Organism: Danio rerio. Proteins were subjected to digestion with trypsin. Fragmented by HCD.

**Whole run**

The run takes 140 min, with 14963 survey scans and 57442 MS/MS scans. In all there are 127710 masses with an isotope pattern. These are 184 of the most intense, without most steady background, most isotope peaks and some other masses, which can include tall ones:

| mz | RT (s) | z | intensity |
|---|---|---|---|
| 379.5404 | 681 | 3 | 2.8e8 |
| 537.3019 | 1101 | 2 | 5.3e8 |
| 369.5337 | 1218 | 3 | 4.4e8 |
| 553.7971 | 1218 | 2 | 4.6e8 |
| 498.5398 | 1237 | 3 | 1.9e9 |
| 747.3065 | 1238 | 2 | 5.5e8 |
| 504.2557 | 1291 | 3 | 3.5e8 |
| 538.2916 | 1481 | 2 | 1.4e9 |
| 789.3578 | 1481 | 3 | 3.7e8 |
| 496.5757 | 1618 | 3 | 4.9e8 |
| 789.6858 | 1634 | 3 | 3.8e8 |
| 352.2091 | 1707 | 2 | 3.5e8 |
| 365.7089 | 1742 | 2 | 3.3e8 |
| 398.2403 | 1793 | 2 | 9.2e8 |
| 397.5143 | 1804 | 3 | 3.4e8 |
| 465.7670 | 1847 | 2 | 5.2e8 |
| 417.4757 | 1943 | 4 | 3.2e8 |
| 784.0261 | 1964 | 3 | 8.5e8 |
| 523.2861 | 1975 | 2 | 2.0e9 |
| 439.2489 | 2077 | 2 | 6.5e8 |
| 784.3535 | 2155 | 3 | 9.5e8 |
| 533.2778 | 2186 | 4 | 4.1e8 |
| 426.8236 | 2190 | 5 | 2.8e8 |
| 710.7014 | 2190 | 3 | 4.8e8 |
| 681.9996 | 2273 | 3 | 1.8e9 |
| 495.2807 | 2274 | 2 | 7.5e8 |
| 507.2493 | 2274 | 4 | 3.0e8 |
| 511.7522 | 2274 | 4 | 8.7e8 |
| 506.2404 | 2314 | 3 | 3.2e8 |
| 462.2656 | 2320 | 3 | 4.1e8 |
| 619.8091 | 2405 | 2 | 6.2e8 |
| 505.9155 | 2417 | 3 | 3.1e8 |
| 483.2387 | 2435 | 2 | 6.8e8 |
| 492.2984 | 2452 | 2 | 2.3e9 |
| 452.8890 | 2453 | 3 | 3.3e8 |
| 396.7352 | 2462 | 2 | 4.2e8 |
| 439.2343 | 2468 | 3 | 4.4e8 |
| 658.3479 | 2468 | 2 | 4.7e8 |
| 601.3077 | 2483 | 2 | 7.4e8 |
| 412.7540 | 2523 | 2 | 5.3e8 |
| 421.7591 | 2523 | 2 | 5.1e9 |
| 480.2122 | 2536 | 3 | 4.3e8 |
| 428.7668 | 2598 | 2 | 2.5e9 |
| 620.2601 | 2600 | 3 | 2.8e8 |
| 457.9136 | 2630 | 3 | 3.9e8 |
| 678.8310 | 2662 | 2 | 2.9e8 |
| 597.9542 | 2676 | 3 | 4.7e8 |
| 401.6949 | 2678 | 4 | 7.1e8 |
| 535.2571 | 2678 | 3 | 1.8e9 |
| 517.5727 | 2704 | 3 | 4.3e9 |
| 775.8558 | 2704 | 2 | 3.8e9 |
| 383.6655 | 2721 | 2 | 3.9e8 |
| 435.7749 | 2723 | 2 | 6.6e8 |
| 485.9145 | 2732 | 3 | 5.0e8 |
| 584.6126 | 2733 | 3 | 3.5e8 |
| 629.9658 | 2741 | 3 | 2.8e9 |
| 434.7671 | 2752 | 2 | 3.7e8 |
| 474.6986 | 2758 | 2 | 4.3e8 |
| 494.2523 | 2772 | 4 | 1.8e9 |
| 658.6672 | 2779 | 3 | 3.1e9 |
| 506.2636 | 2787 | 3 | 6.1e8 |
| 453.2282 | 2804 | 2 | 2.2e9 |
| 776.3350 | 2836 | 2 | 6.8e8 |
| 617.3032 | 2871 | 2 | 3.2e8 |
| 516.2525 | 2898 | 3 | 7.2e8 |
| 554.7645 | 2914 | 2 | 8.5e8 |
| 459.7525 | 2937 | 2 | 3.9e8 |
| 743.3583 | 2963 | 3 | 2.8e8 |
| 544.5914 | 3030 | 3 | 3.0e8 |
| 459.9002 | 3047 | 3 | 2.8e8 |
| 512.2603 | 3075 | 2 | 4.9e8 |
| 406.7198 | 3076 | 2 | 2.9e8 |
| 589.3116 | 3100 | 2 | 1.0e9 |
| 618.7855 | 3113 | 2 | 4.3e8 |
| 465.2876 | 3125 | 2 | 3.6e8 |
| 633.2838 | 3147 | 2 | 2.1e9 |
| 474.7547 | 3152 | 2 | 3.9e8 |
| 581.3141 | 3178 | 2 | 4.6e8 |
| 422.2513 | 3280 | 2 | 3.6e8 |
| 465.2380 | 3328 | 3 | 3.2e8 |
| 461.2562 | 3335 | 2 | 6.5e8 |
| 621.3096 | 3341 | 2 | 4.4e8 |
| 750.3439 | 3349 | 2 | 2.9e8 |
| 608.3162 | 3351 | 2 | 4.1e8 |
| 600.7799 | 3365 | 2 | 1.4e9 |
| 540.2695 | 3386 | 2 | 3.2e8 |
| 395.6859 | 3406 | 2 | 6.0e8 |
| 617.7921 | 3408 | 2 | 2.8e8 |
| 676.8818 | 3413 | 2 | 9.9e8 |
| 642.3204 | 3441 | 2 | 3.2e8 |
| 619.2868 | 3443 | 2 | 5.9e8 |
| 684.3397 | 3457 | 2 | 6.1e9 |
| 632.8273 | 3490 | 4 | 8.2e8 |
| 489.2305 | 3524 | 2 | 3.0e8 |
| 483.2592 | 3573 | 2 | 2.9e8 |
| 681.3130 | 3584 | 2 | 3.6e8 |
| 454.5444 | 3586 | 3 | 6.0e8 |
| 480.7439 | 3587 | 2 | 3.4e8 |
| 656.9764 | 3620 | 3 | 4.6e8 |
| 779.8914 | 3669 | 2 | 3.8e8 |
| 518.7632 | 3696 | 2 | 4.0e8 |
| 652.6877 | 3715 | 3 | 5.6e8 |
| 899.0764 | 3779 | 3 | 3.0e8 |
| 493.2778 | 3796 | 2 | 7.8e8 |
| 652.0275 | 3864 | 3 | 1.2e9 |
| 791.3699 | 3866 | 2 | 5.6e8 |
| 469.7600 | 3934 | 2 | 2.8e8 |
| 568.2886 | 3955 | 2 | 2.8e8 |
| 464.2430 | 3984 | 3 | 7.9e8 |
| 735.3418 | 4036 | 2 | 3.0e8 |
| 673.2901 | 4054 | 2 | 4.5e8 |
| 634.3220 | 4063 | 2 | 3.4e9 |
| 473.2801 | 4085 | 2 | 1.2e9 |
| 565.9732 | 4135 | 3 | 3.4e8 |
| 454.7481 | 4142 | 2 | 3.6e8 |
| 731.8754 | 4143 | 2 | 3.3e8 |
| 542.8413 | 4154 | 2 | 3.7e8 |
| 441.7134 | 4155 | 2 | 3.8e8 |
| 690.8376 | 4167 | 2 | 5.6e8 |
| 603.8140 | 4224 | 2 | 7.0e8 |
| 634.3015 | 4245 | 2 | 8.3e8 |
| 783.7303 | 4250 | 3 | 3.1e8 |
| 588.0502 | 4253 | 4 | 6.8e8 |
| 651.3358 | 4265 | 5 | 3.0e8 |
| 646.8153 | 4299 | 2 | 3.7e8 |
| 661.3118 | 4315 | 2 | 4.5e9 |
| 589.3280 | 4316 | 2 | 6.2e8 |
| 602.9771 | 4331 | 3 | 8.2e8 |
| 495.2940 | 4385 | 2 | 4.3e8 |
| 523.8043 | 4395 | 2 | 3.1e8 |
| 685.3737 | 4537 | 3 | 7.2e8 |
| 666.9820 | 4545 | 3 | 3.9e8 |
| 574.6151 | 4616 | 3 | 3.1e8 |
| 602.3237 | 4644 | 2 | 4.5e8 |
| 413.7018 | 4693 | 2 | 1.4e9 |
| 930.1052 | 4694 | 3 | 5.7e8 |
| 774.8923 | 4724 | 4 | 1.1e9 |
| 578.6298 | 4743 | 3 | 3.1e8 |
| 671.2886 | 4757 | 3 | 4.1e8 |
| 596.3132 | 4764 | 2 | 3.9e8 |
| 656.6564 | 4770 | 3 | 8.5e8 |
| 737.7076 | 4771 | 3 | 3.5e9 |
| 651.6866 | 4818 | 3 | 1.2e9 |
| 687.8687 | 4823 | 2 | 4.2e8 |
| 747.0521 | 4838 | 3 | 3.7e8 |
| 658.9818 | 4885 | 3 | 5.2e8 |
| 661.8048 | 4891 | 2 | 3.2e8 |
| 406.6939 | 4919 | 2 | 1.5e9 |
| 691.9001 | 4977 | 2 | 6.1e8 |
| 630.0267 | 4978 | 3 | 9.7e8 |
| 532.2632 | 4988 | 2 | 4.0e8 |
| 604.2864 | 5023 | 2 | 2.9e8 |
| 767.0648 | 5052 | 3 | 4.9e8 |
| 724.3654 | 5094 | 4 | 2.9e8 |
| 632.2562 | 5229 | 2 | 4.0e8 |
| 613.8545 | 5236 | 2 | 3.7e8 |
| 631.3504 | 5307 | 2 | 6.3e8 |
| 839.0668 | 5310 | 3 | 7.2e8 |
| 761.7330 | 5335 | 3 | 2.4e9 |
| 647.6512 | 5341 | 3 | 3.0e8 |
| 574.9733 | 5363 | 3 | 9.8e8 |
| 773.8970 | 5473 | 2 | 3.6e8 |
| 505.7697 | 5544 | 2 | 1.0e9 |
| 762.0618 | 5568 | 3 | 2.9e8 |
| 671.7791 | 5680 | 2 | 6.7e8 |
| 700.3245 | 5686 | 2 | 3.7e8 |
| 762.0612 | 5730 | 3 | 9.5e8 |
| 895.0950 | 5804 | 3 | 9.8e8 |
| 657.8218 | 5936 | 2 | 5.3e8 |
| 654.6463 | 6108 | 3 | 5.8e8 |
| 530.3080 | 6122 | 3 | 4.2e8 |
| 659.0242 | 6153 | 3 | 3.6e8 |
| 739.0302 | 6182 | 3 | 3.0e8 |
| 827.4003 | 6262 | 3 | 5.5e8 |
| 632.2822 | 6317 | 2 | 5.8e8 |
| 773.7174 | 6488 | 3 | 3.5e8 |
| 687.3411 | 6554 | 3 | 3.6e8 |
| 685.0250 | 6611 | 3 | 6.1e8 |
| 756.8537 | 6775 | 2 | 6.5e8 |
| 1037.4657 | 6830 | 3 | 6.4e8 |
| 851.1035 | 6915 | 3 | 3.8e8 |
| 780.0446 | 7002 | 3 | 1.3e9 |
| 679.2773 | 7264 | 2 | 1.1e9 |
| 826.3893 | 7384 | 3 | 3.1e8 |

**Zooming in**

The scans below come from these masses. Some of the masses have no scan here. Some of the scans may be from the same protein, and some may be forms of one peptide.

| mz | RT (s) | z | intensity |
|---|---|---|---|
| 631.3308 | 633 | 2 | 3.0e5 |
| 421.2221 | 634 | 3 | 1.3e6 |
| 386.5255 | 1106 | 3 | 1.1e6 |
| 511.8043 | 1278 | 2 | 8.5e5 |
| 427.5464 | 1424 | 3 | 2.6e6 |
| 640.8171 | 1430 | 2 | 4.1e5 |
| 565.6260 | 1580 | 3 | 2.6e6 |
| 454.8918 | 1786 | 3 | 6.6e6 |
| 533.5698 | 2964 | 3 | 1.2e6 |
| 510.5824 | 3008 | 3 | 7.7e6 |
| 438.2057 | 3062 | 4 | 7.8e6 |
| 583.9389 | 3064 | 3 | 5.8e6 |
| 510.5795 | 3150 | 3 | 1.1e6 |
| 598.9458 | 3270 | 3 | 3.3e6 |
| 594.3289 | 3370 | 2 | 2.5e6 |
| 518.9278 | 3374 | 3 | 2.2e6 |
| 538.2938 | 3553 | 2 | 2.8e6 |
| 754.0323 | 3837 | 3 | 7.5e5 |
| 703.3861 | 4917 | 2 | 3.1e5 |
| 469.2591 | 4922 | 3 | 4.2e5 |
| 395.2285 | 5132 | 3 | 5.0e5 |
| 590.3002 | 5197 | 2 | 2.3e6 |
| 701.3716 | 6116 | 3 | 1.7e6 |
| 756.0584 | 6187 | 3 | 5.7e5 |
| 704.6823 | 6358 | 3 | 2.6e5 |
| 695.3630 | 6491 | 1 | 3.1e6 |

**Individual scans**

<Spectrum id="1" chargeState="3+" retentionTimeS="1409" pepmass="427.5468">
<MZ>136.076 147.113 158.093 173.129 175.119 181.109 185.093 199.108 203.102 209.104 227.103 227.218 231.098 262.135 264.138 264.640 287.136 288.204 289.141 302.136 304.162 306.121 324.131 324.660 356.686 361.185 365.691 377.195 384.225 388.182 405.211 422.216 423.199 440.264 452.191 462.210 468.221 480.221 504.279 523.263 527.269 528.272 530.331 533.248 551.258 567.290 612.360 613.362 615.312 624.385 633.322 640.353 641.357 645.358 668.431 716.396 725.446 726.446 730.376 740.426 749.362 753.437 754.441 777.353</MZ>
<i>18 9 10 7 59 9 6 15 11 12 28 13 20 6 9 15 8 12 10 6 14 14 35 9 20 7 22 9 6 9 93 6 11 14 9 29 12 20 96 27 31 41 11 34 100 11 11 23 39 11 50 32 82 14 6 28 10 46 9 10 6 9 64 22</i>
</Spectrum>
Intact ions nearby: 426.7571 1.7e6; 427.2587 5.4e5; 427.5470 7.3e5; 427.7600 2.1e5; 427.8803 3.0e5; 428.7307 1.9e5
Peak annotations: 175.119: y1 +R | 304.162: y2 +E | 405.211: y3 +T | 504.279: y4 +V | 633.322: y5 +E | 730.376: y6 +P | 365.691: y6(2+) | 324.131: b3 +EGH | 423.199: b4 +V | 480.221: b5 +G | 551.258: b6 +A | 324.660: b7(2+) +P | 777.353: b8 +E | 158.093: y1-NH3 | 287.136: y2-NH3 | 388.182: y3-NH3 | 615.312: y5-H2O | 356.686: y6-H2O(2+) | 567.290: y11-H2O(2+) | 306.121: b3-H2O | 462.210: b5-H2O | 533.248: b6-H2O | 523.263: a6 | 749.362: a8 | 199.108: PE-CO internal | 203.102: TE-CO internal | 227.103: PE internal | 231.098: TE internal
Possible sequences: {"EGHVGAPEVTER": "99%"}
From: Spectrin beta chain (sptbn2, A0AB32TRJ9)

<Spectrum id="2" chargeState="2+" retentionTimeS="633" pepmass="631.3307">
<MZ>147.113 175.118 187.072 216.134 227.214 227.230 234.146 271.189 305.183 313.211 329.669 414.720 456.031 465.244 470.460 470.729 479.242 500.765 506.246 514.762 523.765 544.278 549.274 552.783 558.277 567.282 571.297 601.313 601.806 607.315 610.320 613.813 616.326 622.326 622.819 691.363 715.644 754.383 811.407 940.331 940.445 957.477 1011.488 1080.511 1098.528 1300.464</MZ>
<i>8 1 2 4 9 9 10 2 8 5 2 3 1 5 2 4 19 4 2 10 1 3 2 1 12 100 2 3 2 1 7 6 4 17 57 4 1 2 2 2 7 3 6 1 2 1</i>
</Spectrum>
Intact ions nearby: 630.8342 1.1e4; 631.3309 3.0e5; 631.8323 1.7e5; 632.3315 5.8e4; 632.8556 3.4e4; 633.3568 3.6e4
Peak annotations: 147.113: y1 +K | 234.146: y2 +S | 305.183: y3 +A | 691.363: y7 | 313.211: b2 +RR | 571.297: b4 +EE | 329.669: b5(2+) +S | 414.720: b7(2+) +LG | 957.477: b8 +E | 479.242: b8(2+) | 514.762: b9(2+) +A | 558.277: b10(2+) +S | 216.134: y2-H2O | 544.278: y10-H2O(2+) | 754.383: b6-NH3 | 811.407: b7-NH3 | 940.445: b8-NH3 | 470.729: b8-NH3(2+) | 1011.488: b9-NH3 | 506.246: b9-NH3(2+) | 1098.528: b10-NH3 | 549.274: b10-H2O(2+) | 622.326: precursor-H2O(2+) | 622.819: precursor-NH3(2+) | 187.072: GE internal
Possible sequences: {"RREESLGEASK": "99%"}
From: Spectrin beta chain (sptbn2, A0AB32TRJ9)

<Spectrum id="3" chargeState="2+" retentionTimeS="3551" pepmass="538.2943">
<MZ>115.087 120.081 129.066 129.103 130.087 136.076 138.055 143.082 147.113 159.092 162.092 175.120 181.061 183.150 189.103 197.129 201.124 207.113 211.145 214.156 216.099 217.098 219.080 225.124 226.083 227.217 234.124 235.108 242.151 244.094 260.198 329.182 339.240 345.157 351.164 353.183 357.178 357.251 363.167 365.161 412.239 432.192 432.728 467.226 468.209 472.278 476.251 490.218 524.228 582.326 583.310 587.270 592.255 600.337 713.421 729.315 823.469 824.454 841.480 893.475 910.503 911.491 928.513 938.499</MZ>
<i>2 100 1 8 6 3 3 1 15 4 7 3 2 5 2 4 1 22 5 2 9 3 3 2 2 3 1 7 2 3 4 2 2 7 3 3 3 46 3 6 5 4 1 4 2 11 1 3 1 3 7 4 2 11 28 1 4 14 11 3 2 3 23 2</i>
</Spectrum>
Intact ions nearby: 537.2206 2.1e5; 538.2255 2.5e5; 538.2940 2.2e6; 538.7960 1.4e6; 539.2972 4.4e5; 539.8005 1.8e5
Peak annotations: 147.113: y1 +K | 260.198: y2 +L | 357.251: y3 +P | 472.278: y4 +D | 600.337: y5 +Q | 713.421: y6 +L | 841.480: y7 +Q | 928.513: y8 +S | 235.108: b2 +FS | 363.167: b3 +Q | 476.251: b4 +L | 129.103: y1-H2O | 130.087: y1-NH3 | 339.240: y3-H2O | 582.326: y5-H2O | 583.310: y5-NH3 | 823.469: y7-H2O | 824.454: y7-NH3 | 412.239: y7-H2O(2+) | 910.503: y8-H2O | 911.491: y8-NH3 | 217.098: b2-H2O | 345.157: b3-H2O | 207.113: a2 | 183.150: PL-CO internal | 211.145: PL internal | 214.156: QL-CO internal | 216.099: SQ internal | 242.151: QL internal | 244.094: QD internal | 329.182: SQL internal | 357.178: LQD internal | 120.081: imm. F
Possible sequences: {"FSQLQDPLK": "99%"}
From: Spectrin beta chain (sptbn2, A0AB32TRJ9)

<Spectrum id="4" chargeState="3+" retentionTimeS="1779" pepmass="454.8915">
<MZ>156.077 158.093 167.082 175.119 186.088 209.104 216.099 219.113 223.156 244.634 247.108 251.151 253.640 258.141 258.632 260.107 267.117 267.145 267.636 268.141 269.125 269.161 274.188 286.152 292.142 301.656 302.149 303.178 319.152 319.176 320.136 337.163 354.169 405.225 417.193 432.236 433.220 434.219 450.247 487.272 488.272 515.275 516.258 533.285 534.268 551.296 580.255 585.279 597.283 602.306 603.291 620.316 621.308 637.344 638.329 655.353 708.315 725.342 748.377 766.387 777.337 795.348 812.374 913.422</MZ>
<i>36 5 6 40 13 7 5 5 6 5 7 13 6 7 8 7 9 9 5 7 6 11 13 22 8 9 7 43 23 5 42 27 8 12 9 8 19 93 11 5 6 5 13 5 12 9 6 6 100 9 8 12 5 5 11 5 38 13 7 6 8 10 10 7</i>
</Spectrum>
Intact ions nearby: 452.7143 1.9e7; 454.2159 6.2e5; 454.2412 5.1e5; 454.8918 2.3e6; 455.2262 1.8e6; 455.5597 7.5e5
Peak annotations: 175.119: y1 +R | 303.178: y2 +Q | 434.219: y3 +M | 597.283: y4 +Y | 725.342: y5 +Q | 812.374: y6 +S | 913.422: y7 +T | 337.163: b3 +QAH | 450.247: b4 +L | 551.296: b5 +T | 638.329: b6 +S | 766.387: b7 +Q | 158.093: y1-NH3 | 286.152: y2-NH3 | 417.193: y3-NH3 | 580.255: y4-NH3 | 708.315: y5-NH3 | 795.348: y6-NH3 | 319.152: b3-H2O | 320.136: b3-NH3 | 432.236: b4-H2O | 433.220: b4-NH3 | 533.285: b5-H2O | 534.268: b5-NH3 | 267.145: b5-H2O(2+) | 267.636: b5-NH3(2+) | 620.316: b6-H2O | 748.377: b7-H2O | 209.104: AH internal | 216.099: SQ internal | 223.156: HL-CO internal | 251.151: HL internal | 260.107: MQ internal
Possible sequences: {"QAHLTSQYMQR": "99%"}
From: Polyadenylate-binding protein 1A (pabpc1a, F1QB54)

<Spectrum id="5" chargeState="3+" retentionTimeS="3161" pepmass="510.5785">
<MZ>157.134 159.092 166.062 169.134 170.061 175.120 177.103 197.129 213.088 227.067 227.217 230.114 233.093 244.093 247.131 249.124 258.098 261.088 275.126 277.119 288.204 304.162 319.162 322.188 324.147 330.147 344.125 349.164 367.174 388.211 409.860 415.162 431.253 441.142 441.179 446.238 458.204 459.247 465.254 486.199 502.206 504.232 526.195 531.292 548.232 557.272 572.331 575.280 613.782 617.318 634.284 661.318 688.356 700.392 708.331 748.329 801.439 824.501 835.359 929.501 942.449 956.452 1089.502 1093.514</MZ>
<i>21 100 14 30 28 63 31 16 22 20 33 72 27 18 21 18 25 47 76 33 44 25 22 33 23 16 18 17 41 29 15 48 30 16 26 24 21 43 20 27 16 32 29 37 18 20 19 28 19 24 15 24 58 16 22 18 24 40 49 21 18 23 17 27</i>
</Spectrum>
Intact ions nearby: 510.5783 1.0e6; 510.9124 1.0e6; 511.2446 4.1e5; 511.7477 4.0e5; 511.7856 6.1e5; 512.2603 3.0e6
Peak annotations: 175.120: y1 +R | 446.238: y4 +AAE | 575.280: y5 +E | 1089.502: y9 | 304.162: b3 +GFV | 613.782: b11(2+) | 557.272: y5-H2O | 177.103: a2
Possible sequences: {"GFVHFETHEAAER": "70%", "other": "30%"}
From: Polyadenylate-binding protein 1A (pabpc1a, F1QB54), if the peptide is right

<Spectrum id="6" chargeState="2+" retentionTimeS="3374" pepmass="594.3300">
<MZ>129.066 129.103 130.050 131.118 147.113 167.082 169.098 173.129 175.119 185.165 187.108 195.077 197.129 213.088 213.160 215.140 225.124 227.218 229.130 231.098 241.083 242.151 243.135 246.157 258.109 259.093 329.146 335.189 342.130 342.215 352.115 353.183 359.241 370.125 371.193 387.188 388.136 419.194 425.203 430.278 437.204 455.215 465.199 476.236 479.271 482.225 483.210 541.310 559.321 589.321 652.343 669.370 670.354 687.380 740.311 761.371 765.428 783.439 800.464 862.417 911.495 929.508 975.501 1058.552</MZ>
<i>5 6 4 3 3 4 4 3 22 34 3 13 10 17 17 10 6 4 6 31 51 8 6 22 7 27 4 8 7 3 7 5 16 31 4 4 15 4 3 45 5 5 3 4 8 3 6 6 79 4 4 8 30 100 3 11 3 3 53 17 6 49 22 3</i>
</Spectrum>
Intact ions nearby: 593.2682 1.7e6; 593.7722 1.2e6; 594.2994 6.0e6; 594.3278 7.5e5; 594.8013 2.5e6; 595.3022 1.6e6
Peak annotations: 147.113: y1 +K | 476.236: y4 +AEE | 589.321: y5 +L | 761.371: y7 +GD | 862.417: y8 +T | 975.501: y9 +L | 213.160: b2 +VI | 129.103: y1-H2O | 387.188: y3-H2O | 185.165: a2
Possible sequences: {"VILTGDLAEEK": "90%"}
From: Sortilin isoform X1 (sort1a, A0AA52ZCQ2)
Probably mixed in: EEELQEALAR [z=2] - 175.119: y1 | 246.157: y2 | 259.093: b2 | 359.241: y3 | 388.136: b3 | 430.278: y4 | 559.321: y5 | 687.380: y6 | 800.464: y7 | 929.508: y8 | 1058.552: y9

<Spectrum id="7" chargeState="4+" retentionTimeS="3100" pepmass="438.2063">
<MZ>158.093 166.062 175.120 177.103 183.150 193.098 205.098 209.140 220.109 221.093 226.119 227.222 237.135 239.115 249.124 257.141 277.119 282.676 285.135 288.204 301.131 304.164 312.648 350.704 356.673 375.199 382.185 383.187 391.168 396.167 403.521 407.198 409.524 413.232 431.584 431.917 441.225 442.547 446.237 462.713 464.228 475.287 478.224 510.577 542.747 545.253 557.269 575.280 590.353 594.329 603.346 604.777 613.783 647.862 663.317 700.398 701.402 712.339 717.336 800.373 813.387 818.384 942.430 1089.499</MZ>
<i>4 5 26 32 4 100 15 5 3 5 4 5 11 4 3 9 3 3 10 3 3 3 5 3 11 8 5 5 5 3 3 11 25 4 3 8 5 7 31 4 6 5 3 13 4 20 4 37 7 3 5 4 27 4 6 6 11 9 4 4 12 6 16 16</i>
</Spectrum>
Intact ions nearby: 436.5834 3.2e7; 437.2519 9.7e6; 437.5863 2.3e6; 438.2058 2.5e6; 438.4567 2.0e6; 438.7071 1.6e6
Peak annotations: 175.120: y1 +R | 304.164: y2 +E | 375.199: y3 +A | 446.237: y4 +A | 575.280: y5 +E | 712.339: y6 +H | 356.673: y6(2+) | 813.387: y7 +T | 407.198: y7(2+) | 942.430: y8 +E | 1089.499: y9 +F | 545.253: y9(2+) | 613.783: y10(2+) +H | 409.524: y10(3+) | 663.317: y11(2+) +V | 442.547: y11(3+) | 510.577: y13(3+) +GF | 383.187: y13(4+) | 221.093: b2 +GY | 158.093: y1-NH3 | 557.269: y5-H2O | 462.713: y8-H2O(2+) | 604.777: y10-H2O(2+) | 193.098: a2 | 177.103: GF-CO internal | 205.098: GF internal | 209.140: VH-CO internal | 237.135: VH internal | 239.115: TH internal | 249.124: FE-CO internal | 257.141: HF-CO internal | 277.119: FE internal | 285.135: HF internal | 441.225: GFVH internal
Possible sequences: {"GYGFVHFETHEAAER": "99%"}
From: Polyadenylate-binding protein 1A (pabpc1a, F1QB54)

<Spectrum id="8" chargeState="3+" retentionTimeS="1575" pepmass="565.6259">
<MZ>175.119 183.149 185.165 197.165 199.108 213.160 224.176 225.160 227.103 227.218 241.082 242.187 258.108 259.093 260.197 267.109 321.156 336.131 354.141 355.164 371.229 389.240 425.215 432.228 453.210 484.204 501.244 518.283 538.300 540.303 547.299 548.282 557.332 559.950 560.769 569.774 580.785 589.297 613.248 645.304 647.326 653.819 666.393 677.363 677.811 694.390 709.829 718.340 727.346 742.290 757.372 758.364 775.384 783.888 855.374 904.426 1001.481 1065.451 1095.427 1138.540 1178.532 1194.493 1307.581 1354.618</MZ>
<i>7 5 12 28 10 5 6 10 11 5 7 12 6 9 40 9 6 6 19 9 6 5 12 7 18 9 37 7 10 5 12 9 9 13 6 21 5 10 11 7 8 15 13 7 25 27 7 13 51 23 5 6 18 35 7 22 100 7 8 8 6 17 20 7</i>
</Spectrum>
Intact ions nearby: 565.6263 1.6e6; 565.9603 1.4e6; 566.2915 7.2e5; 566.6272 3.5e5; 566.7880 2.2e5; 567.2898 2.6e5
Peak annotations: 260.197: y2 +IK | 389.240: y3 +E | 518.283: y4 +E | 647.326: y5 +E | 775.384: y6 +Q | 904.426: y7 +E | 1001.481: y8 +P | 501.244: y8(2+) | 1138.540: y9 +H | 569.774: y9(2+) | 1354.618: y11 +SE | 677.811: y11(2+) | 727.346: y12(2+) +V | 783.888: y13(2+) +L | 242.187: b2 +KL | 557.332: b5 +VSE | 694.390: b6 +H | 589.297: b10(2+) | 653.819: b11(2+) +E | 718.340: b12(2+) +E | 371.229: y3-H2O | 757.372: y6-H2O | 758.364: y6-NH3 | 560.769: y9-H2O(2+) | 224.176: b2-H2O | 225.160: b2-NH3 | 540.303: b5-NH3 | 677.363: b6-NH3 | 580.785: b10-NH3(2+) | 645.304: b11-NH3(2+) | 709.829: b12-NH3(2+) | 666.393: a6 | 559.950: precursor-NH3(3+) | 185.165: LV-CO internal | 199.108: PE-CO internal | 213.160: LV internal | 227.103: PE internal | 241.082: EE-H2O internal | 258.108: EQ internal | 259.093: EE internal | 267.109: EH internal | 336.131: SEH-H2O internal | 354.141: SEH internal | 355.164: PEQ internal | 453.210: VSEH internal | 484.204: PEQE internal | 613.248: PEQEE internal | 742.290: PEQEEE internal
Possible sequences: {"KLVSEHPEQEEEIK": "99%"}
From: Spectrin beta chain (sptbn2, A0AB32TRJ9)

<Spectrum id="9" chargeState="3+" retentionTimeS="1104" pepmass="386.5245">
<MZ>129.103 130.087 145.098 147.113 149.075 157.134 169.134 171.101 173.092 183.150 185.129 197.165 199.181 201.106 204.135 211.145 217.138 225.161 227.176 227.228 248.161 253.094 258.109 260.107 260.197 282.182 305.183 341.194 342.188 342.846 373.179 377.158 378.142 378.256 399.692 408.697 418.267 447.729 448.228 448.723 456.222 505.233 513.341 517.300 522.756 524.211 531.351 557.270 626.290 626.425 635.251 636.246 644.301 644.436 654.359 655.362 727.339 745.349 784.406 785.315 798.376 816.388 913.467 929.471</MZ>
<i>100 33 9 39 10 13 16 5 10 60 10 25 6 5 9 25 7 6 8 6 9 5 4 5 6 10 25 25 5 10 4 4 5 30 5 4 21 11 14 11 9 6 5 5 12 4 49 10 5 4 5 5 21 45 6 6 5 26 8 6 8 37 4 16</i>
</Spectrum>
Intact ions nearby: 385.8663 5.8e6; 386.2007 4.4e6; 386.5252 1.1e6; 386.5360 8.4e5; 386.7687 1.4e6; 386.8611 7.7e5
Peak annotations: 147.113: y1 +K | 204.135: y2 +G | 341.194: y3 +H | 171.101: y3(2+) | 456.222: y4 +D | 557.270: y5 +T | 644.301: y6 +S | 745.349: y7 +T | 373.179: y7(2+) | 816.388: y8 +A | 408.697: y8(2+) | 929.471: y9 +L | 342.846: y10(3+) +P | 342.188: b3 +MPL | 129.103: y1-H2O | 130.087: y1-NH3 | 626.290: y6-H2O | 727.339: y7-H2O | 798.376: y8-H2O | 399.692: y8-H2O(2+) | 201.106: a2 | 282.182: PLA internal
Possible sequences: {"MPLATSTDHGK": "99%"}
From: Spectrin beta chain (sptbn2, A0AB32TRJ9)
Probably mixed in: KILIGTK [z=2] - 248.161: y2 | 305.183: y3 | 418.267: y4 | 531.351: y5 | 626.425: b6 | 644.436: y6

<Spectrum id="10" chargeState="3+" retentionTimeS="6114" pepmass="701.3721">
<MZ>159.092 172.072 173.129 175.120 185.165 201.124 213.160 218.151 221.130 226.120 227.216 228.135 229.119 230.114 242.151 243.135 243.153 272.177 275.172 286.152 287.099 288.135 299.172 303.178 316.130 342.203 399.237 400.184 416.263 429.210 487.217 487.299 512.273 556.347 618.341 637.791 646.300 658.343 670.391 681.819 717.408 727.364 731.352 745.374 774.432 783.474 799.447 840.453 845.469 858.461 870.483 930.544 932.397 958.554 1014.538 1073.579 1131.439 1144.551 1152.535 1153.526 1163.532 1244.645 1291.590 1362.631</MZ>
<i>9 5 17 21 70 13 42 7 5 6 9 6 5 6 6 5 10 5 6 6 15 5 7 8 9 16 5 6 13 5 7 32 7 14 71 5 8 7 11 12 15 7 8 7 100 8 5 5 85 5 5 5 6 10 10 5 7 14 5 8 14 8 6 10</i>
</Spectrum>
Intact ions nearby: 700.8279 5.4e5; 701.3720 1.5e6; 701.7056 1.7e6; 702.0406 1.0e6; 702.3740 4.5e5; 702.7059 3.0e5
Peak annotations: 175.120: y1 +R | 303.178: y2 +Q | 416.263: y3 +L | 487.299: y4 +A | 618.341: y5 +M | 717.408: y6 +V | 774.432: y7 +G | 845.469: y8 +A | 958.554: y9 +L | 1073.579: y10 +D | 1244.645: y12 +GN | 213.160: b2 +VI | 342.203: b3 +E | 658.343: b6 +STQ | 745.374: b7 +S | 858.461: b8 +L | 1144.551: b11 +GND | 286.152: y2-NH3 | 399.237: y3-NH3 | 512.273: b5-H2O | 727.364: b7-H2O | 840.453: b8-H2O | 185.165: a2 | 172.072: GN internal | 173.129: SL-CO internal | 201.124: SL internal | 228.135: AGV internal | 229.119: DL internal | 230.114: TQ internal | 242.151: LQ internal | 243.135: IE internal | 287.099: GND internal | 400.184: LGND internal
Possible sequences: {"VIESTQSLGNDLAGVMALQR": "99%"}
From: Spectrin beta chain (sptbn2, A0AB32TRJ9)

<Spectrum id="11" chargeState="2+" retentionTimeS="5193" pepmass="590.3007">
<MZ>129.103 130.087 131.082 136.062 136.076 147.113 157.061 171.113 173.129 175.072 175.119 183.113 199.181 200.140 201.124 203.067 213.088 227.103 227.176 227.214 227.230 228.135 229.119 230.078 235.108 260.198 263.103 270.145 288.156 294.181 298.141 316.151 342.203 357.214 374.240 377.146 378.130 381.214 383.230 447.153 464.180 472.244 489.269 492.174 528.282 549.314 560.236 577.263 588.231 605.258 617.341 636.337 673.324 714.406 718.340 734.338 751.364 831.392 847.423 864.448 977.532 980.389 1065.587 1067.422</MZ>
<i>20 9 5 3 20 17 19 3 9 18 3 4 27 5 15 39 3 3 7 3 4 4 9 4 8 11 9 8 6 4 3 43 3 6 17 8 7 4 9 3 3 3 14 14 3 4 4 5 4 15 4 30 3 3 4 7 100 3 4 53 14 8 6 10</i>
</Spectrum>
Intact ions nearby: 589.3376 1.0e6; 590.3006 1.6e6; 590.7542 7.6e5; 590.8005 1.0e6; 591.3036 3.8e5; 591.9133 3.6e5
Peak annotations: 147.113: y1 +K | 260.198: y2 +L | 374.240: y3 +N | 489.269: y4 +D | 636.337: y5 +F | 751.364: y6 +D | 864.448: y7 +I | 977.532: y8 +L | 203.067: b2 +SD | 316.151: b3 +L | 129.103: y1-H2O | 130.087: y1-NH3 | 357.214: y3-NH3 | 472.244: y4-NH3 | 734.338: y6-NH3 | 847.423: y7-NH3 | 298.141: b3-H2O | 673.324: b6-H2O | 175.072: a2 | 288.156: a3 | 199.181: LI-CO internal | 200.140: NL-CO internal | 201.124: DL-CO internal | 227.176: LI internal | 228.135: NL internal | 229.119: DL internal | 230.078: DN internal | 235.108: DF-CO internal | 263.103: DF internal | 342.203: DLI internal | 377.146: FDN internal | 378.130: DFD internal | 492.174: DFDN internal
Possible sequences: {"SDLIDFDNLK": "99%"}
From: Spectrin beta chain (sptbn2, A0AB32TRJ9)

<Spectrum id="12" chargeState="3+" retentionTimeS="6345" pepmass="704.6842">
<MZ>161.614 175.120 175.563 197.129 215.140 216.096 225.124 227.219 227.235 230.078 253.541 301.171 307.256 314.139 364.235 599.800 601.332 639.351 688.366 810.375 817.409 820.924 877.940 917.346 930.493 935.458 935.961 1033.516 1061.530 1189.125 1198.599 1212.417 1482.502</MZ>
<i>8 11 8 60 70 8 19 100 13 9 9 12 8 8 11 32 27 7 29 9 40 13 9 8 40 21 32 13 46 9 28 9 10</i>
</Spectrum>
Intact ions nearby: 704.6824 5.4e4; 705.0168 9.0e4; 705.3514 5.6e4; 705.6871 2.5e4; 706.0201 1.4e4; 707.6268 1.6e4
Peak annotations: 175.120: y1 +R | 601.332: y5 | 301.171: y5(2+) | 688.366: y6 +S | 817.409: y7 +E | 930.493: y8 +L | 1061.530: y9 +M | 1198.599: y10 +H | 599.800: y10(2+) | 820.924: y14(2+) | 877.940: y15(2+) +N | 935.458: y16(2+) +D | 225.124: b2-H2O | 215.140: a2 | 230.078: DN internal | 364.235: LLH internal | 935.961: y16(2+) isotope
Possible sequences: {"EIDNSELLHMLESPESLR": "99%"}
From: Polyadenylate-binding protein 1A (pabpc1a, F1QB54)

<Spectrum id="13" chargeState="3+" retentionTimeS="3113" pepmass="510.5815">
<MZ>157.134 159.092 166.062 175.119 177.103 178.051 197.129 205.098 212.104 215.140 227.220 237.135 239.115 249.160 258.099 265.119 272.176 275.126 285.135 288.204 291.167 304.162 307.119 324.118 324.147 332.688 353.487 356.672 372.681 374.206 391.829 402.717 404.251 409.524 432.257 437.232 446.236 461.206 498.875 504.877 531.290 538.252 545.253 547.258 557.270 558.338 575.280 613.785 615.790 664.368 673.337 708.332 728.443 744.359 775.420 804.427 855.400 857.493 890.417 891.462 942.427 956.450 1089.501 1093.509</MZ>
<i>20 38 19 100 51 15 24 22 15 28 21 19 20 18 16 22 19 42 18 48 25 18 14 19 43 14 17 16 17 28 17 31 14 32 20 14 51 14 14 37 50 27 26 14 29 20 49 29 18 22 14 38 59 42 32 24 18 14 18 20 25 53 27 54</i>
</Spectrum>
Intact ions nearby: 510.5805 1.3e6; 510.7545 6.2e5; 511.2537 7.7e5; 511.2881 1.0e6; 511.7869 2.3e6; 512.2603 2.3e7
Against scan 7, this peptide measures about 220.07 Da lighter. Shared peaks include scan 7's y1, y4, y5, y6(2+), y8, y9, y9(2+) and y10(3+).
Peak annotations: 175.119: y1 +R | 446.236: y4 +AAE | 575.280: y5 +E | 356.672: y6(2+) +H | 942.427: y8 +ET | 1089.501: y9 +F | 545.253: y9(2+) | 409.524: y10(3+) +H | 205.098: b2 +GF | 304.162: b3 +V | 613.785: b11(2+) | 557.270: y5-H2O | 177.103: a2
Possible sequences: {"GFVHFETHEAAER": "90%"}
From: Polyadenylate-binding protein 1A (pabpc1a, F1QB54)

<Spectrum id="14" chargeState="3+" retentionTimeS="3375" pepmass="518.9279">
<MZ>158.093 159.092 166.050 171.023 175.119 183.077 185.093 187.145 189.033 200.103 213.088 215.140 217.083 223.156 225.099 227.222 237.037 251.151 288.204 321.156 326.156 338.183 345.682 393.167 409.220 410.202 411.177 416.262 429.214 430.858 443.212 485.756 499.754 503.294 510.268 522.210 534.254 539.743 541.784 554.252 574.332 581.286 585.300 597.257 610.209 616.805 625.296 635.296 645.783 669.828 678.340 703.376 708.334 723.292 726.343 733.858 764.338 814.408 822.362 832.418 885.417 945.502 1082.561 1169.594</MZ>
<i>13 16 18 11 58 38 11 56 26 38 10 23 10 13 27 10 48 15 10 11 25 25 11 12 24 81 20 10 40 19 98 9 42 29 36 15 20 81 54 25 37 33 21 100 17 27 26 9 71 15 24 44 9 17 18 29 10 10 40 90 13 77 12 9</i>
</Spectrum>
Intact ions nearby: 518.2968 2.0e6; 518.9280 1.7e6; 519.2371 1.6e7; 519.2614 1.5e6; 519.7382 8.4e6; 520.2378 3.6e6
Peak annotations: 175.119: y1 +R | 288.204: y2 +L | 416.262: y3 +Q | 503.294: y4 +S | 574.332: y5 +A | 703.376: y6 +E | 832.418: y7 +E | 945.502: y8 +L | 1082.561: y9 +H | 541.784: y9(2+) | 1169.594: y10 +S | 585.300: y10(2+) | 678.340: y11(2+) +W | 200.103: b2 +AQ | 158.093: y1-NH3 | 814.408: y7-H2O | 669.828: y11-NH3(2+) | 733.858: y12-NH3(2+) | 183.077: b2-NH3 | 393.167: WSH-H2O internal | 411.177: WSH internal | 443.212: LEEA internal | 159.092: imm. W
Possible sequences: {"AQWSHLEEASQLR": "99%"}
From: Spectrin beta chain (sptbn2, A0AB32TRJ9)
Probably mixed in: RHEMPPHIYAITDTAYR [z=4] - 338.183: y2 | 409.220: y3 | 510.268: y4 | 554.252: b4 | 625.296: y5 | 726.343: y6 | 885.417: b7

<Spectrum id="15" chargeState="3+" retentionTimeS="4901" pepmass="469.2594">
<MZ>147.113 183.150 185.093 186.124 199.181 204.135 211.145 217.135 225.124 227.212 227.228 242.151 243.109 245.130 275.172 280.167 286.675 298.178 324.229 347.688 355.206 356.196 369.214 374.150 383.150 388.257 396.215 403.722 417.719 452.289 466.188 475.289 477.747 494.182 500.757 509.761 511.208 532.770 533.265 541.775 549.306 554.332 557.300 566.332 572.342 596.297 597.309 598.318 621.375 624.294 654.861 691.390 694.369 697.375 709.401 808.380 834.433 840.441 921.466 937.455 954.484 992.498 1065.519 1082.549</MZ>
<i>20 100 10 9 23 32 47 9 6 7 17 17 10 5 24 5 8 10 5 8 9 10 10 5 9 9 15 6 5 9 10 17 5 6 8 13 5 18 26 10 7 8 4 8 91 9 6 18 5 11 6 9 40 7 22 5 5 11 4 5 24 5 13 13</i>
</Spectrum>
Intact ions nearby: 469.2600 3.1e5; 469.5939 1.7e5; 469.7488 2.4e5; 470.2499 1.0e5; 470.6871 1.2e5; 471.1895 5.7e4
Peak annotations: 147.113: y1 +K | 204.135: y2 +G | 275.172: y3 +A | 388.257: y4 +L | 475.289: y5 +S | 572.342: y6 +P | 286.675: y6(2+) | 709.401: y7 +H | 355.206: y7(2+) | 840.441: y8 +M | 954.484: y9 +N | 477.747: y9(2+) | 1082.549: y10 +Q | 541.775: y10(2+) | 598.318: y11(2+) +I | 654.861: y12(2+) +L | 211.145: b2 +PL | 324.229: b3 +I | 452.289: b4 +Q | 566.332: b5 +N | 697.375: b6 +M | 834.433: b7 +H | 417.719: b7(2+) | 509.761: b9(2+) +PS | 186.124: y2-H2O | 554.332: y6-H2O | 691.390: y7-H2O | 937.455: y9-NH3 | 1065.519: y10-NH3 | 532.770: y10-H2O(2+) | 533.265: y10-NH3(2+) | 549.306: b5-NH3 | 500.757: b9-H2O(2+) | 557.300: b10-H2O(2+) | 183.150: a2 | 185.093: PS internal | 242.151: IQ internal | 243.109: QN internal | 280.167: PSL-H2O internal | 298.178: PSL internal | 356.196: IQN internal | 369.214: PSLA internal | 374.150: QNM internal | 383.150: NMH internal | 511.208: QNMH internal
Possible sequences: {"PLIQNMHPSLAGK": "99%"}
From: Polyadenylate-binding protein 1A (pabpc1a, F1QB54)

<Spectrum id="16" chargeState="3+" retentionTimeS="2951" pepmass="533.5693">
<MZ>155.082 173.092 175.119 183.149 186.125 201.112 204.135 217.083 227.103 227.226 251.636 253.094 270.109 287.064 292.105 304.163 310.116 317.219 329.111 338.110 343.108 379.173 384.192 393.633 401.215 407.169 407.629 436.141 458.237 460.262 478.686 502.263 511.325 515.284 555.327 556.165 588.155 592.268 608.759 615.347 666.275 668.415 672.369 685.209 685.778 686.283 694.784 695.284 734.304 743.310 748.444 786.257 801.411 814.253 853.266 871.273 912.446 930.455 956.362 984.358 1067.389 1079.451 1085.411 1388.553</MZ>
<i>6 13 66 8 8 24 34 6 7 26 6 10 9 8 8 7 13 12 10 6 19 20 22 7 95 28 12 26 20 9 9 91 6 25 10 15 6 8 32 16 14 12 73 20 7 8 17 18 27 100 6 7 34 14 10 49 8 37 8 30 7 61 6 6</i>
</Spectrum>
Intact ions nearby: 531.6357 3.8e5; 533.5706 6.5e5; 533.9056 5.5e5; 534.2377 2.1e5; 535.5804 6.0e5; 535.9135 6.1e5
Peak annotations: 175.119: y1 +R | 304.163: y2 +E | 401.215: y3 +P | 201.112: y3(2+) | 502.263: y4 +T | 251.636: y4(2+) | 615.347: y5 +I | 672.369: y6 +G | 801.411: y7 +E | 930.455: y8 +E | 1079.451: y9 +C[+45.9877] | 608.759: y10(2+) +H | 666.275: y11(2+) +D | 1388.553: y12 +G | 694.784: y12(2+) | 743.310: y13(2+) +P | 984.358: b9 | 384.192: y3-NH3 | 912.446: y8-H2O | 685.778: y12-H2O(2+) | 734.304: y13-H2O(2+) | 183.149: a2 | 956.362: a9 | 155.082: PG internal | 227.103: PE internal | 253.094: DH internal | 270.109: PGD internal | 287.064: HC[+45.9877] internal | 310.116: GDH internal | 407.169: PGDH internal | 556.165: PGDHC[+45.9877] internal | 685.209: PGDHC[+45.9877]E internal | 686.283: y12-H2O(2+) isotope | 695.284: y12(2+) isotope
Possible sequences: {"IPGDHC[+45.9877]EEGITPER": "90%"}
From: Sortilin isoform X1 (sort1a, A0AA52ZCQ2)

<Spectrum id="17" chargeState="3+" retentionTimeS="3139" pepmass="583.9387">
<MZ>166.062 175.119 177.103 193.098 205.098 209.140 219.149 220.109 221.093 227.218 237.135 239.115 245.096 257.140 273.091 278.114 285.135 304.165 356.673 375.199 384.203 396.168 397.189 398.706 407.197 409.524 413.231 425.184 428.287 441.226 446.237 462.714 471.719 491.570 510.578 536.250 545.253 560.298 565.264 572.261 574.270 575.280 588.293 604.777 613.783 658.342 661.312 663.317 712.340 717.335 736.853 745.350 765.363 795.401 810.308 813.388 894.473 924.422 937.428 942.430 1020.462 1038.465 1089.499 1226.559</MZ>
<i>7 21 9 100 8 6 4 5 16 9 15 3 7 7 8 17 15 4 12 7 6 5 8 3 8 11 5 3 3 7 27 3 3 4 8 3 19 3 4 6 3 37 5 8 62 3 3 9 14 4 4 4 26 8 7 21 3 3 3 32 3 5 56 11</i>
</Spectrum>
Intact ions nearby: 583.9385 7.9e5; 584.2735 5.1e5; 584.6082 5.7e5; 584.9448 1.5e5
Same neutral mass as scan 7, in a different charge state. Shared peaks include scan 7's y7, y7(2+), y8, y9, y9(2+), y10(2+), y11(2+) and y13(3+).
Peak annotations: 175.119: y1 +R | 304.165: y2 +E | 375.199: y3 +A | 446.237: y4 +A | 575.280: y5 +E | 712.340: y6 +H | 356.673: y6(2+) | 813.388: y7 +T | 407.197: y7(2+) | 942.430: y8 +E | 471.719: y8(2+) | 1089.499: y9 +F | 545.253: y9(2+) | 1226.559: y10 +H | 613.783: y10(2+) | 663.317: y11(2+) +V | 736.853: y12(2+) +F | 491.570: y12(3+) | 765.363: y13(2+) +G | 510.578: y13(3+) | 221.093: b2 +GY | 278.114: b3 +G | 425.184: b4 +F | 661.312: b6 +VH | 937.428: b8 +FE | 1038.465: b9 +T | 924.422: y8-H2O | 462.714: y8-H2O(2+) | 536.250: y9-H2O(2+) | 604.777: y10-H2O(2+) | 1020.462: b9-H2O | 193.098: a2 | 397.189: a4 | 177.103: GF-CO internal | 205.098: GF internal | 209.140: VH-CO internal | 237.135: VH internal | 239.115: TH internal | 257.140: HF-CO internal | 285.135: HF internal | 384.203: FVH internal | 441.226: GFVH internal
Possible sequences: {"GYGFVHFETHEAAER": "99%"}
From: Polyadenylate-binding protein 1A (pabpc1a, F1QB54)

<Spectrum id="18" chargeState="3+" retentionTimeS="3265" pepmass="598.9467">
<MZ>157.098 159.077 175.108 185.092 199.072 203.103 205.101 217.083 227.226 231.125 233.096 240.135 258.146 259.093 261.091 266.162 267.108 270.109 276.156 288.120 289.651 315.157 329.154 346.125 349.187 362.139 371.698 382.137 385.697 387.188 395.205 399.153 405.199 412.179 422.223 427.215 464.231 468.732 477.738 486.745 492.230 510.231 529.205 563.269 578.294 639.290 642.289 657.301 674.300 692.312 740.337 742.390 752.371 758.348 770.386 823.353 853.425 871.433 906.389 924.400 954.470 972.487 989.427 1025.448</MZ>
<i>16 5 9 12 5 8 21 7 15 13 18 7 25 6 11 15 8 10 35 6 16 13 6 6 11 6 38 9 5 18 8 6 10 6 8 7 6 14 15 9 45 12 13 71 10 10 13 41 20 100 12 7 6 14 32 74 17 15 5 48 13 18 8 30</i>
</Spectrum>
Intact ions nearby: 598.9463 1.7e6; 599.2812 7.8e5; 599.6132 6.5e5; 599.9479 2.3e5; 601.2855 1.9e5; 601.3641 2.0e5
Peak annotations: 276.156: y2 +EK | 405.199: y3 +E | 203.103: y3(2+) | 492.230: y4 +S | 563.269: y5 +A | 692.312: y6 +E | 823.353: y7 +M | 412.179: y7(2+) | 924.400: y8 +T | 1025.448: y9 +T | 266.162: b2 +KH | 395.205: b3 +E | 510.231: b4 +D | 657.301: b5 +F | 329.154: b5(2+) | 770.386: b6 +L | 385.697: b6(2+) | 871.433: b7 +T | 972.487: b8 +T | 486.745: b8(2+) | 258.146: y2-H2O | 387.188: y3-H2O | 674.300: y6-H2O | 906.389: y8-H2O | 639.290: b5-H2O | 752.371: b6-H2O | 853.425: b7-H2O | 427.215: b7-H2O(2+) | 954.470: b8-H2O | 477.738: b8-H2O(2+) | 742.390: a6 | 159.077: AS internal | 199.072: SE-H2O internal | 205.101: TM-CO internal | 217.083: SE internal | 233.096: TM internal | 259.093: EE internal | 261.091: ME internal | 267.108: HE internal | 270.109: EAS-H2O internal | 288.120: EAS internal | 346.125: SEE internal | 362.139: TME internal | 382.137: HED internal | 529.205: HEDF internal
Possible sequences: {"KHEDFLTTMEASEEK": "99%"}
From: Spectrin beta chain (sptbn2, A0AB32TRJ9)

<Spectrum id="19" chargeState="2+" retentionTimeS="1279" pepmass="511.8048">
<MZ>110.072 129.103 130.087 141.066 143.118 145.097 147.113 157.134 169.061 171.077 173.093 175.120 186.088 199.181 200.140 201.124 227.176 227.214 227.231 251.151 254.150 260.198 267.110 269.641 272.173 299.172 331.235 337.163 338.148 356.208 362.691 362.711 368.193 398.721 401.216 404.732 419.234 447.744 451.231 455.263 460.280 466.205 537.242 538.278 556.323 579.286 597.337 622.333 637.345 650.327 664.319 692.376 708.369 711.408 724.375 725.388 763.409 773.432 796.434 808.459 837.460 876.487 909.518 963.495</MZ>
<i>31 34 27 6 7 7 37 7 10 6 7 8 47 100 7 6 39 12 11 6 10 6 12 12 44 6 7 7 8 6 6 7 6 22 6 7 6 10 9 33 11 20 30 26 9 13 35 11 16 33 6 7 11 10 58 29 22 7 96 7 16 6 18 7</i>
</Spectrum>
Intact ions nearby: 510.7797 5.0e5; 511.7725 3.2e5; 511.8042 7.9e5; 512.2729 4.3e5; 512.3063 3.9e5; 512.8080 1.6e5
Peak annotations: 147.113: y1 +K | 260.198: y2 +I | 331.235: y3 +A | 460.280: y4 +E | 597.337: y5 +H | 299.172: y5(2+) | 796.434: y7 +AQ | 398.721: y7(2+) | 909.518: y8 +L | 455.263: y8(2+) | 227.176: b2 +LL | 692.376: b6 | 763.409: b7 +A | 129.103: y1-H2O | 130.087: y1-NH3 | 708.369: y6-NH3 | 199.181: a2 | 267.110: HE internal | 337.163: AQH internal | 338.148: HEA internal | 451.231: HEAI internal | 466.205: AQHE internal | 110.072: imm. H
Possible sequences: {"LLAQHEAIK": "99%"}
From: Spectrin beta chain (sptbn2, A0AB32TRJ9)

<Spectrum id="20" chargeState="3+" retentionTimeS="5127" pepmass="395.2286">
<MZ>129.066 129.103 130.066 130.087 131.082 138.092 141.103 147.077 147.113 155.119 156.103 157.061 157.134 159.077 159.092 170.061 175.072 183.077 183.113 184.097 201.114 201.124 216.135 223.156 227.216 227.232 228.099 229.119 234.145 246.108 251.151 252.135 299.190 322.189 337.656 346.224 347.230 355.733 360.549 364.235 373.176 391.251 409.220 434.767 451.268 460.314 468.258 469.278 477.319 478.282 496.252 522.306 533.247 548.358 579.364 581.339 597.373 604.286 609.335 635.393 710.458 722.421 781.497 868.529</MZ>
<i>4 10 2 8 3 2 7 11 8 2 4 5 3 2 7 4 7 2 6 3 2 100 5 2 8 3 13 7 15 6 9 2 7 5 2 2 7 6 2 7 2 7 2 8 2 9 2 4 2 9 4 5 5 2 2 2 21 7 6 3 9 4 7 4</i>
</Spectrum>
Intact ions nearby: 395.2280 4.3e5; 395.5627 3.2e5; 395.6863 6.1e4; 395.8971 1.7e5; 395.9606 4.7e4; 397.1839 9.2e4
Peak annotations: 147.113: y1 +K | 234.145: y2 +S | 347.230: y3 +L | 460.314: y4 +L | 597.373: y5 +H | 299.190: y5(2+) | 710.458: y6 +L | 355.733: y6(2+) | 781.497: y7 +A | 391.251: y7(2+) | 868.529: y8 +S | 434.767: y8(2+) | 478.282: y9(2+) +S | 229.119: b2 +DL | 129.103: y1-H2O | 130.087: y1-NH3 | 216.135: y2-H2O | 579.364: y5-H2O | 469.278: y9-H2O(2+) | 201.124: a2 | 131.082: SA-CO internal | 147.077: SS-CO internal | 157.061: SS-H2O internal | 159.077: SA internal | 175.072: SS internal | 223.156: LH-CO internal | 228.099: SSA-H2O internal | 246.108: SSA internal | 251.151: LH internal | 322.189: ALH internal | 364.235: LHL internal | 409.220: SALH internal | 451.268: HLLS internal | 477.319: LHLL internal
Possible sequences: {"DLSSALHLLSK": "99%"}
From: Spectrin beta chain (sptbn2, A0AB32TRJ9)

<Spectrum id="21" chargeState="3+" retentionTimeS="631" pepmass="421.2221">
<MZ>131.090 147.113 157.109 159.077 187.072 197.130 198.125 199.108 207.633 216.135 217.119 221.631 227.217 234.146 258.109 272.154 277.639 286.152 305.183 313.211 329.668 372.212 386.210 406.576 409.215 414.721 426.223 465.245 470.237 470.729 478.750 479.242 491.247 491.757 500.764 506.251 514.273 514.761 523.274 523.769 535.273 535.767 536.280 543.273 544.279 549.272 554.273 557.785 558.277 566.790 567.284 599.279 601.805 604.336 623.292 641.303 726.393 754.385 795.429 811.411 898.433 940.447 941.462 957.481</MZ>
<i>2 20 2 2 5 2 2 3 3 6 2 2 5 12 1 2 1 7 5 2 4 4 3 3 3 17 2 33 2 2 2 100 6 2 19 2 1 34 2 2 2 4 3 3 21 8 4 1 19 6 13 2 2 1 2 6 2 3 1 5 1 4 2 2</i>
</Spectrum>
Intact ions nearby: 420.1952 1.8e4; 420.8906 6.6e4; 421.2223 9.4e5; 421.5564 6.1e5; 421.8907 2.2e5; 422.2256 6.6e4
Same neutral mass as scan 2, in a different charge state and at about the same time. The peaks in common include scan 2's b7(2+), b8, b8(2+), b9(2+), b10(2+), y1, y2 and y3.
Peak annotations: 147.113: y1 +K | 234.146: y2 +S | 305.183: y3 +A | 491.247: y5 +GE | 604.336: y6 +L | 313.211: b2 +RR | 157.109: b2(2+) | 221.631: b3(2+) +E | 286.152: b4(2+) +E | 329.668: b5(2+) +S | 386.210: b6(2+) +L | 414.721: b7(2+) +G | 957.481: b8 +E | 479.242: b8(2+) | 514.761: b9(2+) +A | 558.277: b10(2+) +S | 216.135: y2-H2O | 217.119: y2-NH3 | 544.279: y10-H2O(2+) | 554.273: b4-NH3 | 277.639: b4-NH3(2+) | 641.303: b5-NH3 | 754.385: b6-NH3 | 811.411: b7-NH3 | 940.447: b8-NH3 | 470.237: b8-H2O(2+) | 470.729: b8-NH3(2+) | 506.251: b9-NH3(2+) | 549.272: b10-H2O(2+) | 159.077: AS internal | 187.072: GE internal | 258.109: GEA internal
Possible sequences: {"RREESLGEASK": "99%"}
From: Spectrin beta chain (sptbn2, A0AB32TRJ9)

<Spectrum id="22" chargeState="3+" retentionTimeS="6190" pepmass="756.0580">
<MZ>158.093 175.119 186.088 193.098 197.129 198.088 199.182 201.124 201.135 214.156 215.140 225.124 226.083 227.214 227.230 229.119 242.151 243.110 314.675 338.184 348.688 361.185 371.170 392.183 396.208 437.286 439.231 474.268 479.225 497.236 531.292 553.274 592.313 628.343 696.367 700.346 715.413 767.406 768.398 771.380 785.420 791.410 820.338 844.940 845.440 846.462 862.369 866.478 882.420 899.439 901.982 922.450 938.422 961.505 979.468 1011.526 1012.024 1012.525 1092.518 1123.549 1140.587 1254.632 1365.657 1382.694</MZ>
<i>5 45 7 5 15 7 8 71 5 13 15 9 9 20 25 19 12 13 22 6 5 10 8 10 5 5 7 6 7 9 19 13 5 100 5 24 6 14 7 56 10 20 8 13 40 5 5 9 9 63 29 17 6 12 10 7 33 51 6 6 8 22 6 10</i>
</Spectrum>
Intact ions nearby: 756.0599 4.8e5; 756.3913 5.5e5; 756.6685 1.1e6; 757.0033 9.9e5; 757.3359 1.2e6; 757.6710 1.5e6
Peak annotations: 175.119: y1 +R | 338.184: y2 +Y | 439.231: y3 +T | 553.274: y4 +N | 700.346: y5 +F | 771.380: y6 +A | 899.439: y7 +Q | 1140.587: y9 +QL | 1382.694: y11 +QN | 242.151: b2 +QL | 785.420: b8 | 158.093: y1-NH3 | 882.420: y7-NH3 | 1123.549: y9-NH3 | 1365.657: y11-NH3 | 225.124: b2-NH3 | 497.236: b5-NH3 | 696.367: b7-H2O | 767.406: b8-H2O | 768.398: b8-NH3 | 866.478: b9-H2O | 214.156: a2 | 371.170: QNQ internal
Possible sequences: {"QLANSLSAVQNQLQAFNTYR": "99%"}
From: Spectrin beta chain (sptbn2, A0AB32TRJ9)

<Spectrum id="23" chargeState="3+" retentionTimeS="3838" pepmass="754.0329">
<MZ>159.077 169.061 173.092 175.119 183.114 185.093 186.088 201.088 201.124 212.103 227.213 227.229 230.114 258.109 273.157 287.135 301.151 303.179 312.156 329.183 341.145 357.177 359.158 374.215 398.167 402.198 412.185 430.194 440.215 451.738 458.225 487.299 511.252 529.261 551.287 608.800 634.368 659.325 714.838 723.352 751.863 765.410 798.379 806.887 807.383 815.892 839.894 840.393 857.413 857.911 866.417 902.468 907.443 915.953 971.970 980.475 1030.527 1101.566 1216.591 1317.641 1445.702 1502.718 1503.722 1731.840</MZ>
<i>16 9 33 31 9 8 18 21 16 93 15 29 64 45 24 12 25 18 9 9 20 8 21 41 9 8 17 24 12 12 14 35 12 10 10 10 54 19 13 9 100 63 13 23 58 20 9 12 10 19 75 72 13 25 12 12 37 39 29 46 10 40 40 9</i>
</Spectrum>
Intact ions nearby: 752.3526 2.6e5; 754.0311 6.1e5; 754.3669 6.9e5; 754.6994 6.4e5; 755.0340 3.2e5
Peak annotations: 175.119: y1 +R | 303.179: y2 +Q | 374.215: y3 +A | 487.299: y4 +L | 634.368: y5 +F | 765.410: y6 +M | 902.468: y7 +H | 451.738: y7(2+) | 1030.527: y8 +Q | 1101.566: y9 +A | 551.287: y9(2+) | 1216.591: y10 +D | 608.800: y10(2+) | 1317.641: y11 +T | 659.325: y11(2+) | 1445.702: y12 +Q | 723.352: y12(2+) | 1502.718: y13 +G | 751.863: y13(2+) | 815.892: y14(2+) +Q | 1731.840: y15 +T | 866.417: y15(2+) | 915.953: y16(2+) +V | 980.475: y17(2+) +E | 173.092: b2 +AT | 230.114: b3 +G | 301.151: b4 +A | 430.194: b5 +E | 529.261: b6 +V | 714.838: y12-NH3(2+) | 806.887: y14-H2O(2+) | 807.383: y14-NH3(2+) | 857.413: y15-H2O(2+) | 857.911: y15-NH3(2+) | 907.443: y16-NH3(2+) | 212.103: b3-H2O | 412.185: b5-H2O | 511.252: b6-H2O | 273.157: a4 | 402.198: a5 | 159.077: TG internal | 183.114: VT-H2O internal | 186.088: QG internal | 201.088: AE internal | 201.124: VT internal | 258.109: GAE internal | 287.135: TQG internal | 329.183: VTQ internal | 357.177: GAEV internal | 359.158: TGAE internal | 458.225: EVTQ internal | 1503.722: y13 isotope
Possible sequences: {"ATGAEVTQGQTDAQHMFLAQR": "99%"}
From: Spectrin beta chain (sptbn2, A0AB32TRJ9)

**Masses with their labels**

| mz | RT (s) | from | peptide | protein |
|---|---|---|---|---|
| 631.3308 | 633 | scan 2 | RREESLGEASK | sptbn2 |
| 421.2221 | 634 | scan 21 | RREESLGEASK | sptbn2 |
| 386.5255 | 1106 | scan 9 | MPLATSTDHGK | sptbn2 |
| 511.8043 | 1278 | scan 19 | LLAQHEAIK | sptbn2 |
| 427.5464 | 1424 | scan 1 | EGHVGAPEVTER | sptbn2 |
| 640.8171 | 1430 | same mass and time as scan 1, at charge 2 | EGHVGAPEVTER | sptbn2 |
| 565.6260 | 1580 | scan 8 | KLVSEHPEQEEEIK | sptbn2 |
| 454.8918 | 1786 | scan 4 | QAHLTSQYMQR | pabpc1a |
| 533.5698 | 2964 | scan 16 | IPGDHC[+45.9877]EEGITPER | sort1a |
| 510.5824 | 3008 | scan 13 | GFVHFETHEAAER | pabpc1a |
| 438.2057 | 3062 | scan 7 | GYGFVHFETHEAAER | pabpc1a |
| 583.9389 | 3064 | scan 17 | GYGFVHFETHEAAER | pabpc1a |
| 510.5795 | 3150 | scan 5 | GFVHFETHEAAER (uncertain) | pabpc1a, if the peptide is right |
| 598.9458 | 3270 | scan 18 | KHEDFLTTMEASEEK | sptbn2 |
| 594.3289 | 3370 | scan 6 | VILTGDLAEEK | sort1a |
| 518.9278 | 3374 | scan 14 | AQWSHLEEASQLR | sptbn2 |
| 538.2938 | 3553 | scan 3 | FSQLQDPLK | sptbn2 |
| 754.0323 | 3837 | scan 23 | ATGAEVTQGQTDAQHMFLAQR | sptbn2 |
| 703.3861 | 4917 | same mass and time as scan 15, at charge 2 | PLIQNMHPSLAGK | pabpc1a |
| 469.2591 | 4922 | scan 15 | PLIQNMHPSLAGK | pabpc1a |
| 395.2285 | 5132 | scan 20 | DLSSALHLLSK | sptbn2 |
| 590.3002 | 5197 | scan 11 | SDLIDFDNLK | sptbn2 |
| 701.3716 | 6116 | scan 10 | VIESTQSLGNDLAGVMALQR | sptbn2 |
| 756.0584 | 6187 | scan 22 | QLANSLSAVQNQLQAFNTYR | sptbn2 |
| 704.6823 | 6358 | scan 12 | EIDNSELLHMLESPESLR | pabpc1a |
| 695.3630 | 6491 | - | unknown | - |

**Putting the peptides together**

- Scans 1, 2, 3, 8, 9, 10, 11, 14, 18, 19, 20, 21, 22 and 23: 13 peptides of Spectrin beta chain (sptbn2, A0AB32TRJ9). These scans cover residues 220-229, 332-351, 672-682, 710-721, 727-739, 980-999, 1024-1037, 1056-1066, 1103-1111, 1126-1146, 1213-1227, 1470-1478 and 1508-1518 of its 2398 residues.
- Scans 4, 7, 12, 13, 15 and 17: 5 peptides of Polyadenylate-binding protein 1A (pabpc1a, F1QB54). These scans cover residues 139-153, 375-385, 567-579 and 586-603 of its 634 residues. Scan 5 may belong here too.
- Scans 6 and 16: 2 peptides of Sortilin isoform X1 (sort1a, A0AA52ZCQ2). These scans cover residues 166-176 and 701-714 of its 815 residues.